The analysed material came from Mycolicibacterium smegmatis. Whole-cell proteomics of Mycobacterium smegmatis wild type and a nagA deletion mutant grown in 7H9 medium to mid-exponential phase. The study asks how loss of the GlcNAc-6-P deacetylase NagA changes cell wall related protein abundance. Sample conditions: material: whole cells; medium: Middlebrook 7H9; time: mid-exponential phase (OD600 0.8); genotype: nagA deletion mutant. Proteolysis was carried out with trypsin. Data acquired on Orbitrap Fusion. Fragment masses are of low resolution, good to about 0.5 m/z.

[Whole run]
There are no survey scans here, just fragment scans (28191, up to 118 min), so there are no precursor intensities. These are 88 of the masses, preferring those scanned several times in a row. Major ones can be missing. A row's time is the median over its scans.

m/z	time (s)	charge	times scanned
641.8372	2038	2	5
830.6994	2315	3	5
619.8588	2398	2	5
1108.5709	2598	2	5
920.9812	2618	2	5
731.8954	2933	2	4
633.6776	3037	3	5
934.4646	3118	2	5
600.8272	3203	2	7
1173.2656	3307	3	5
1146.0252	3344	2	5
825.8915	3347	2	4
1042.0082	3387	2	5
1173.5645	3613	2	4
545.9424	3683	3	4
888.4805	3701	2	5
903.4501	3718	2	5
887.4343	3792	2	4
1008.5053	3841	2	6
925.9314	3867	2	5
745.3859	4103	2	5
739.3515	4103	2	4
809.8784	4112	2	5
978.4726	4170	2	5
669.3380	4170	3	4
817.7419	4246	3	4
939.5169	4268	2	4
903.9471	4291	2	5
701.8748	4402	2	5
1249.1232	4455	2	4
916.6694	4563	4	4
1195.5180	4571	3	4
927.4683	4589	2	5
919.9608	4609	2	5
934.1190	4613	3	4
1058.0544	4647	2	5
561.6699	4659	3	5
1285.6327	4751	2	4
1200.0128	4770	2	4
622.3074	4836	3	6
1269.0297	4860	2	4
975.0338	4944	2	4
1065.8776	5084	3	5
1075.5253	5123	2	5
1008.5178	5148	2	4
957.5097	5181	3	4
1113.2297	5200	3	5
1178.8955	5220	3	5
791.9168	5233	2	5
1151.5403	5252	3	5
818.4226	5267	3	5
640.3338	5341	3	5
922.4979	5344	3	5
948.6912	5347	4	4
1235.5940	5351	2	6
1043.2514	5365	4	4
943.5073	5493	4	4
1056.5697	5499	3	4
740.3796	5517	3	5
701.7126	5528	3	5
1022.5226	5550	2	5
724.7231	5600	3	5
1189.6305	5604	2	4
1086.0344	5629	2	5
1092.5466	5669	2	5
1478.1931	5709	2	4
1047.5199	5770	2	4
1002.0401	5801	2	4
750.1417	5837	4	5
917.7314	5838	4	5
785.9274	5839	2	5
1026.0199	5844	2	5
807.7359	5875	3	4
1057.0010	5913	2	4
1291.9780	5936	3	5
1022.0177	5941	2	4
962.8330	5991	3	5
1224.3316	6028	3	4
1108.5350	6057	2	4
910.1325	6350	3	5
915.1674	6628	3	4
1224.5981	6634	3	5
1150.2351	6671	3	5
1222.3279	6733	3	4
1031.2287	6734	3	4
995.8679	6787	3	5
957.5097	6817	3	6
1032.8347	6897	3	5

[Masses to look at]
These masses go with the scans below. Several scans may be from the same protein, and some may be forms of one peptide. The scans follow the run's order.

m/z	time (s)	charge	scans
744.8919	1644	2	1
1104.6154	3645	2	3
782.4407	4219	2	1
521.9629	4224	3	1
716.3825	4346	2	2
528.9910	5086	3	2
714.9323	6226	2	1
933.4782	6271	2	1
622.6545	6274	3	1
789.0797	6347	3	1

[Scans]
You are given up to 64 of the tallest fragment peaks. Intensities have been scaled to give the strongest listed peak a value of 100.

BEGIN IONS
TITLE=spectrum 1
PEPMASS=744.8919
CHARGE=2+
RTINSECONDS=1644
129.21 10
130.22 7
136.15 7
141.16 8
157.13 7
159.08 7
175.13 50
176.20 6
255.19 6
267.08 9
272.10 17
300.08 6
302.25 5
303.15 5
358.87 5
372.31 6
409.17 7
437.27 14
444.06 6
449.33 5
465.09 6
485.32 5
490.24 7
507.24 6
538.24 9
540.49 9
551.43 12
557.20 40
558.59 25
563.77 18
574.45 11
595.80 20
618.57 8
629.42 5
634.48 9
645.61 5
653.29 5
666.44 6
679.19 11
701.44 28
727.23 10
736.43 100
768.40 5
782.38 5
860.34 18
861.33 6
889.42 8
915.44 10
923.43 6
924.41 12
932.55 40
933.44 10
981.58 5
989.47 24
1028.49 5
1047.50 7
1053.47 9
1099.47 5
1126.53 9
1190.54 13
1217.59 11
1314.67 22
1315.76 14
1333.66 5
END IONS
What each peak is:
- 175.13: y1
- 932.55: y9
- 557.20: b5
- 1314.67: b13
- 272.10: b2
- 1315.76: b13 13C
- 574.45: y5
- 1217.59: y12
- 933.44: y9 13C
- 129.21: a1
- 915.44: b9
- 1047.50: y10
- 157.13: y1-H2O
- 372.31: y3-H2O
- 255.19: b2-NH3
- 1028.49: b10
- 768.40: b8-H2O
- 1099.47: b11
Top hit: RDGIDAASEIASKR
P(correct): 0.99

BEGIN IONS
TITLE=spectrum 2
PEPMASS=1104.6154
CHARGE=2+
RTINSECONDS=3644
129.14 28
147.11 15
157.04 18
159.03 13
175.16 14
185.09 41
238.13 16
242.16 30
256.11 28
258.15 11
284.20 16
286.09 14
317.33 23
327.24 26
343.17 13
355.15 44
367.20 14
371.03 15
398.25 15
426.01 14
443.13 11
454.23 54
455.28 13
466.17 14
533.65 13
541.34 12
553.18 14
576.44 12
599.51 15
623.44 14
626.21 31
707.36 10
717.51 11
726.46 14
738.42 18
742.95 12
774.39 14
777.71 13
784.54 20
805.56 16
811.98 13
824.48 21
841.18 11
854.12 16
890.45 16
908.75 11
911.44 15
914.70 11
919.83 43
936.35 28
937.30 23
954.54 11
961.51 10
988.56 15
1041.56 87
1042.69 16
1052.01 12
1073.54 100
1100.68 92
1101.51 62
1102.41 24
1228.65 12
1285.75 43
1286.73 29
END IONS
What each peak is:
- 1100.68: y12
- 1101.51: y12 13C
- 1285.75: y14
- 919.83: y20(2+)
- 185.09: b2
- 626.21: b7
- 242.16: b3
- 1286.73: y14 13C
- 129.14: y1-H2O
- 317.33: y3
- 824.48: b9
- 157.04: a2
- 371.03: b4
- 147.11: y1
- 774.39: y8
- 343.17: a4
- 1228.65: y13
- 707.36: b8-H2O
Top hit: ALGEPSAVVVGKPGTAAGLTDGLK
P(correct): 0.99

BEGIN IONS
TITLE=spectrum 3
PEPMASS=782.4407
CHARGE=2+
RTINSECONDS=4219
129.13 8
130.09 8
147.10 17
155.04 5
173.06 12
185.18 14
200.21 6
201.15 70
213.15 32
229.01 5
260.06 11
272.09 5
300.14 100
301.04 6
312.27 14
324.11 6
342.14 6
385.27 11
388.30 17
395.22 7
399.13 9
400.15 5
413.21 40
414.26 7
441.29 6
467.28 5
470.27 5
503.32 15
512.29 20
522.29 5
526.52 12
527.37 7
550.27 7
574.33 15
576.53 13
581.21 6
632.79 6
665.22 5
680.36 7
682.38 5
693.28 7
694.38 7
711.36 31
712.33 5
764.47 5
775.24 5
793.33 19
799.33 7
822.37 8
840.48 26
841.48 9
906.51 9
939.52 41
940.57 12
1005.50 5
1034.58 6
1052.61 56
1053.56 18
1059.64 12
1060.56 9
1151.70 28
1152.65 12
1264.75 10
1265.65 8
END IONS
What each peak is:
- 300.14: b3
- 201.15: b2
- 1052.61: y10
- 939.52: y9
- 413.21: b4
- 711.36: y7
- 1151.70: y11
- 840.48: y8
- 512.29: b5
- 1053.56: y10 13C
- 147.10: y1
- 388.30: y4
- 574.33: y6
- 503.32: y5
- 576.53: y11(2+)
- 940.57: y9 13C
- 173.06: a2
- 1152.65: y11 13C
- 385.27: a4
- 1264.75: y12
- 841.48: y8 13C
- 1265.65: y12 13C
- 822.37: y8-H2O
- 129.13: y1-H2O
- 414.26: b4 13C
- 395.22: b4-H2O
- 632.79: y12(2+)
- 1034.58: y10-H2O
- 712.33: y7 13C
- 272.09: a3
- 470.27: y9(2+)
- 682.38: y13(2+)
Top hit: AEVLVLVEHADGALK
P(correct): 0.99

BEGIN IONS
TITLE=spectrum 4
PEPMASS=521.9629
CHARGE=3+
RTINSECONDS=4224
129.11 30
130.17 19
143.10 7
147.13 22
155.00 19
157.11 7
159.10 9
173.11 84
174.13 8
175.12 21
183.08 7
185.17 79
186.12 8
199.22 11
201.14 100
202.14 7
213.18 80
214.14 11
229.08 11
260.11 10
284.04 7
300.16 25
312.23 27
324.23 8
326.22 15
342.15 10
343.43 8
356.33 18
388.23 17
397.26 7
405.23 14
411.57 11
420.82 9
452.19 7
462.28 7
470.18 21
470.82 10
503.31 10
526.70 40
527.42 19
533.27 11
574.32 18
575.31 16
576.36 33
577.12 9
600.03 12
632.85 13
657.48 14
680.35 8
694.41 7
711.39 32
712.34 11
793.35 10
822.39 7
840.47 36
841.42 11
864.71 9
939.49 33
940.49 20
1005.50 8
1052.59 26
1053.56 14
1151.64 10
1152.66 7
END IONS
The same neutral mass as scan 3, in a different charge state and at about the same time. The peaks in common include scan 3's y7, y8, y9, y9(2+), y10, y11, y11(2+) and y12(2+).
What each peak is:
- 201.14: b2
- 173.11: a2
- 526.70: y10(2+)
- 840.47: y8
- 939.49: y9
- 576.36: y11(2+)
- 711.39: y7
- 129.11: y1-H2O
- 1052.59: y10
- 300.16: b3
- 147.13: y1
- 470.18: y9(2+)
- 940.49: y9 13C
- 356.33: y7(2+)
- 574.32: y6
- 388.23: y4
- 1053.56: y10 13C
- 632.85: y12(2+)
- 712.34: y7 13C
- 841.42: y8 13C
- 260.11: y2
- 1151.64: y11
- 503.31: y5
- 420.82: y8(2+)
- 694.41: y7-NH3
- 183.08: b2-H2O
- 822.39: y8-H2O
- 1152.66: y11 13C
Top hit: AEVLVLVEHADGALK
P(correct): 0.99

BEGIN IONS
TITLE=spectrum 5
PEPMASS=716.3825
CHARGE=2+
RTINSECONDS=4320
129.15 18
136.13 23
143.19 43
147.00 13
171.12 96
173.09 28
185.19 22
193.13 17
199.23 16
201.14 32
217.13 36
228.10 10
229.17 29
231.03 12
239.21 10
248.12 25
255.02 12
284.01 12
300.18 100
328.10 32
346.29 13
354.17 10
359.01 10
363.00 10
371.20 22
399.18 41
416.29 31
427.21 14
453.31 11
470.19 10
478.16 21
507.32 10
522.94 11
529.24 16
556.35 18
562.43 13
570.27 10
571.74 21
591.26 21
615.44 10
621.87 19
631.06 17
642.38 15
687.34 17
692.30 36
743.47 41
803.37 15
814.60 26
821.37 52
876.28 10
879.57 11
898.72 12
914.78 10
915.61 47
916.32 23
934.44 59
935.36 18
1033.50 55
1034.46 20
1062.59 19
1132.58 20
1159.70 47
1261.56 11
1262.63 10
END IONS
What each peak is:
- 300.18: b3
- 171.12: b2
- 934.44: y8
- 1033.50: y9
- 821.37: y7
- 143.19: a2
- 399.18: b4
- 692.30: y6
- 248.12: y2
- 371.20: a4
- 478.16: y4
- 591.26: y5
- 1034.46: y9 13C
- 1132.58: y10
- 129.15: y1-H2O
- 935.36: y8 13C
- 803.37: y7-H2O
- 147.00: y1
- 1261.56: y11
- 1262.63: y11 13C
- 363.00: y3
- 470.19: a5
Top hit: VAEVVLETLDDTK
P(correct): 0.99

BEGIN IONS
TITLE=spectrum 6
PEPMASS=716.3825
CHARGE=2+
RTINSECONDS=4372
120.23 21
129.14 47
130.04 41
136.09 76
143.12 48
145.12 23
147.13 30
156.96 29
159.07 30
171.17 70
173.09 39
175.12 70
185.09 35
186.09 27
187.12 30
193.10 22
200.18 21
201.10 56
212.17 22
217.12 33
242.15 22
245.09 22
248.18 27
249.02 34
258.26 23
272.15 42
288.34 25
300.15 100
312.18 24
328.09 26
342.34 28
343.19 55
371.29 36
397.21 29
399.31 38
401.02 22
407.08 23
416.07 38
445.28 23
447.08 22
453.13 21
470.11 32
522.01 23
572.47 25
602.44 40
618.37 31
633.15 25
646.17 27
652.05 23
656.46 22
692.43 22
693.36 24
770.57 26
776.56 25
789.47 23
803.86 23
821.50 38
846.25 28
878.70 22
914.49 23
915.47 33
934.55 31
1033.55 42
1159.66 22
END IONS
The same precursor as scan 5. Shared peaks include that scan's b3, b4, y1, y2, y6, y7, y8 and y9.
What each peak is:
- 300.15: b3
- 171.17: b2
- 143.12: a2
- 129.14: y1-H2O
- 272.15: a3
- 1033.55: y9
- 399.31: b4
- 821.50: y7
- 371.29: a4
- 934.55: y8
- 147.13: y1
- 248.18: y2
- 692.43: y6
Top hit: VAEVVLETLDDTK
P(correct): 0.99

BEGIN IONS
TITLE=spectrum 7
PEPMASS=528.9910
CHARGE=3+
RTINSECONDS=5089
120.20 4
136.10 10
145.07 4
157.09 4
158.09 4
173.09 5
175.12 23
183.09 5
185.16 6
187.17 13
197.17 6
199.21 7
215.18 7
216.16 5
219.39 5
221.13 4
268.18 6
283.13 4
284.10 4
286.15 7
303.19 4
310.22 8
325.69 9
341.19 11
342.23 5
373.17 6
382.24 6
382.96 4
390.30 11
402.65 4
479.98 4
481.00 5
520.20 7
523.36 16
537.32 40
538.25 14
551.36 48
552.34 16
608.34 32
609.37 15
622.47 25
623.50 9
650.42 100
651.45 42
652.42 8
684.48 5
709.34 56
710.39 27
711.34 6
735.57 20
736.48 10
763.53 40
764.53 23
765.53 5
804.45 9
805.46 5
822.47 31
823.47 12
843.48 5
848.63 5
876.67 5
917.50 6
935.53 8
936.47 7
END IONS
What each peak is:
- 650.42: b6
- 709.34: y6
- 551.36: b5
- 651.45: b6 13C
- 537.32: y4
- 763.53: b7
- 608.34: y5
- 822.47: y7
- 710.39: y6 13C
- 622.47: a6
- 764.53: b7 13C
- 175.12: y1
- 552.34: b5 13C
- 609.37: y5 13C
- 538.25: y4 13C
- 823.47: y7 13C
- 341.19: b3
- 390.30: y3
- 136.10: b2(2+)
- 804.45: y7-H2O
- 325.69: b6(2+)
- 935.53: y8
- 286.15: y2-NH3
- 917.50: y8-H2O
- 382.24: b7(2+)
- 876.67: b8
- 303.19: y2
- 158.09: y1-NH3
- 120.20: imm F
- 157.09: y1-H2O
Top hit: RIAPIVILTAFSQR
P(correct): 0.99

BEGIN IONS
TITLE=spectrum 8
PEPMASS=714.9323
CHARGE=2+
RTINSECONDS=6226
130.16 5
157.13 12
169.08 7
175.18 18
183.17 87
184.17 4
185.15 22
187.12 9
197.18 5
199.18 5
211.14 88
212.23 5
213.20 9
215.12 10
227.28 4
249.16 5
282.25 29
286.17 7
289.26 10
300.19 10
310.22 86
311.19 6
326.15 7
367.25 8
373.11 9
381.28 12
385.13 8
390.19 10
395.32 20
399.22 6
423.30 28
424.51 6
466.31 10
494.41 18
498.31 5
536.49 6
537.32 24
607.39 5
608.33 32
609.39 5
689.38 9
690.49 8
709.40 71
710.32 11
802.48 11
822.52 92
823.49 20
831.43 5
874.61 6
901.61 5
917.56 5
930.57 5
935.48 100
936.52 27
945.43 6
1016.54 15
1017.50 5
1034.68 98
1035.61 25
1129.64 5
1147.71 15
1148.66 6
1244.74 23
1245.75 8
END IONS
Compared with scan 7, this peptide measures about 156.10 Da lighter. The peaks in common include that scan's y1, y3, y4, y5, y6, y7 and y8. Moved by the same mass: that scan's b3 to 185.15 (b2 here), b5 to 395.32 (b4 here), b6 to 494.41 (b5 here), b7 to 607.39 (b6 here).
What each peak is:
- 935.48: y8
- 1034.68: y9
- 822.52: y7
- 709.40: y6
- 608.33: y5
- 282.25: b3
- 936.52: y8 13C
- 1035.61: y9 13C
- 537.32: y4
- 1244.74: y11
- 185.15: b2
- 823.49: y7 13C
- 395.32: b4
- 175.18: y1
- 494.41: b5
- 1016.54: y9-H2O
- 1147.71: y10
- 157.13: a2 or y1-H2O
- 710.32: y6 13C
- 466.31: a5
- 390.19: y3
- 367.25: a4
- 1245.75: y11 13C
- 286.17: y2-NH3
- 1148.66: y10 13C
- 874.61: b9-H2O
- 607.39: b6
- 1129.64: y10-H2O
- 609.39: y5 13C
- 1017.50: y9-H2O 13C
- 917.56: y8-H2O
Top hit: IAPIVILTAFSQR
P(correct): 0.99

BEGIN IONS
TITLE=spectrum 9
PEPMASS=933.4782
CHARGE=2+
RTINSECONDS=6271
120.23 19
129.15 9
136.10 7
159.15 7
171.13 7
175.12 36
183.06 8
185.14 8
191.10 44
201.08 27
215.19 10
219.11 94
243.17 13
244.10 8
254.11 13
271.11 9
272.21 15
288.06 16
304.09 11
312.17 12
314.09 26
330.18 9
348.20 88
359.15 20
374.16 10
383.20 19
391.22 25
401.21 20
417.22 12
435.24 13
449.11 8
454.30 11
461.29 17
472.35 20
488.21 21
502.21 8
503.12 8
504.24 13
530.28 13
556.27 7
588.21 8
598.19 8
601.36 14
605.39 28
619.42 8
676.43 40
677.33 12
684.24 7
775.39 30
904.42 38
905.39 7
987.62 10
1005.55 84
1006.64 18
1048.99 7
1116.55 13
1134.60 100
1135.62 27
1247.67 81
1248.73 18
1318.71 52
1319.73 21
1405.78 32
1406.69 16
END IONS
What each peak is:
- 1134.60: y10
- 219.11: b2
- 348.20: b3
- 1005.55: y9
- 1247.67: y11
- 1318.71: y12
- 191.10: a2
- 676.43: y6
- 904.42: y8
- 175.12: y1
- 1405.78: y13
- 775.39: y7
- 605.39: y5
- 201.08: b2-H2O
- 1135.62: y10 13C
- 391.22: y3
- 1319.73: y12 13C
- 1006.64: y9 13C
- 1248.73: y11 13C
- 461.29: b4
- 1406.69: y13 13C
- 601.36: b6-H2O
- 530.28: b5-H2O
- 504.24: y4
- 1116.55: y10-H2O
- 677.33: y6 13C
- 304.09: y2
- 374.16: y3-NH3
- 987.62: y9-H2O
- 330.18: b3-H2O
- 619.42: b6
- 905.39: y8 13C
Top hit: FAELSALETEVATLSER
P(correct): 0.99

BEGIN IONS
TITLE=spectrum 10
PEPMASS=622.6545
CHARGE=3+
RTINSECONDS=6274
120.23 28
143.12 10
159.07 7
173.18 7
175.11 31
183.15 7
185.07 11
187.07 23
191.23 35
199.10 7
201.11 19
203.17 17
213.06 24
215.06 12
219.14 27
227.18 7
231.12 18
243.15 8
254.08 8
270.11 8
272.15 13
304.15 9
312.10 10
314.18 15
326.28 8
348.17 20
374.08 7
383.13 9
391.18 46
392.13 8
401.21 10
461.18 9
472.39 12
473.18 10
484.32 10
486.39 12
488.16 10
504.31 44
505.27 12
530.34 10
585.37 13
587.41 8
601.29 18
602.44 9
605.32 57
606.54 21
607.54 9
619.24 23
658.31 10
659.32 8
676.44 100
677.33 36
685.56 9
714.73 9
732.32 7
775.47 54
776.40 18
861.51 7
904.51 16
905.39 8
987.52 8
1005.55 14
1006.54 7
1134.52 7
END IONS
The same neutral mass as scan 9, in a different charge state and at about the same time. Shared peaks include that scan's y3, y4, y5, y6, y7, y8, y9 and y10.
What each peak is:
- 676.44: y6
- 605.32: y5
- 775.47: y7
- 391.18: y3
- 504.31: y4
- 677.33: y6 13C
- 191.23: a2
- 175.11: y1
- 219.14: b2
- 619.24: b6
- 348.17: b3
- 201.11: b2-H2O
- 776.40: y7 13C
- 601.29: b6-H2O
- 904.51: y8
- 1005.55: y9
- 505.27: y4 13C
- 530.34: b5-H2O
- 602.44: b6-H2O 13C
- 304.15: y2
- 461.18: b4
- 905.39: y8 13C
- 987.52: y9-H2O
- 392.13: y3 13C
- 1006.54: y9 13C
- 732.32: b7
- 861.51: b8
- 1134.52: y10
Top hit: FAELSALETEVATLSER
P(correct): 0.99

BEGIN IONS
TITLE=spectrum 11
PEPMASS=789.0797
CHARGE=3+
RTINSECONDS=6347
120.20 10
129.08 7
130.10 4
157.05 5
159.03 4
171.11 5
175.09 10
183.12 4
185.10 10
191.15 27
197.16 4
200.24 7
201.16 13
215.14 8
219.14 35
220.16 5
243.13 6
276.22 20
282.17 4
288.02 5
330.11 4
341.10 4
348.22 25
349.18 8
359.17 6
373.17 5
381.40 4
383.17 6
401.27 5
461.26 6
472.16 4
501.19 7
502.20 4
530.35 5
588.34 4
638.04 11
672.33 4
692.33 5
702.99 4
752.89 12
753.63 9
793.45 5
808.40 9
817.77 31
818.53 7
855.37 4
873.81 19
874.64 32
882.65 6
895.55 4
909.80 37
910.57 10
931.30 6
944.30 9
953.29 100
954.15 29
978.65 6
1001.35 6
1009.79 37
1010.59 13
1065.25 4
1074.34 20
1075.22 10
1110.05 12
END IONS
Relative to scan 9, this peptide measures about 499.28 Da heavier. The peaks in common include that scan's b2, b3, b4 and y1.
What each peak is:
- 953.29: y17(2+)
- 909.80: y16(2+)
- 1009.79: y18(2+)
- 219.14: b2
- 817.77: y14(2+)
- 191.15: a2
- 348.22: b3
- 276.22: y2
- 1074.34: y19(2+)
- 873.81: y15(2+)
- 201.16: b2-H2O
- 1110.05: y20(2+)
- 752.89: y13(2+)
- 638.04: y11(2+)
- 120.20: imm F
- 175.09: y1
- 808.40: y14-H2O(2+)
- 461.26: b4
- 530.35: b5-H2O
- 157.05: y1-H2O
- 330.11: b3-H2O
- 588.34: y10(2+)
Top hit: FAELSALETEVATLSERLETR
P(correct): 0.99

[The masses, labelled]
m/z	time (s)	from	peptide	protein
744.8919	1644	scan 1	RDGIDAASEIASKR	Transcriptional regulatory protein PdtaR (A0QXB9)
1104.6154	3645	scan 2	ALGEPSAVVVGKPGTAAGLTDGLK	etfA
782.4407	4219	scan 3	AEVLVLVEHADGALK	etfA
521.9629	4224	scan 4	AEVLVLVEHADGALK	etfA
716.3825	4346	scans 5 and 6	VAEVVLETLDDTK	Transcriptional regulatory protein PdtaR (A0QXB9)
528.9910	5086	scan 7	RIAPIVILTAFSQR	Transcriptional regulatory protein PdtaR (A0QXB9)
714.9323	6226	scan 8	IAPIVILTAFSQR	Transcriptional regulatory protein PdtaR (A0QXB9)
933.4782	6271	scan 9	FAELSALETEVATLSER	Transcriptional regulatory protein PdtaR (A0QXB9)
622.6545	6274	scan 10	FAELSALETEVATLSER	Transcriptional regulatory protein PdtaR (A0QXB9)
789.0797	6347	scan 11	FAELSALETEVATLSERLETR	Transcriptional regulatory protein PdtaR (A0QXB9)

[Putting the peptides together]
- Scans 1, 5, 6, 7, 8, 9, 10 and 11: 6 peptides of Transcriptional regulatory protein PdtaR (MSMEG_3246, A0QXB9). These scans cover residues 69-95, 130-150 and 189-201 of its 208 residues.
- Scans 2, 3 and 4: 2 peptides of Electron transfer flavoprotein alpha-subunit (etfA, I7FZT6). These scans cover residues 2-16 and 28-51 of its 318 residues.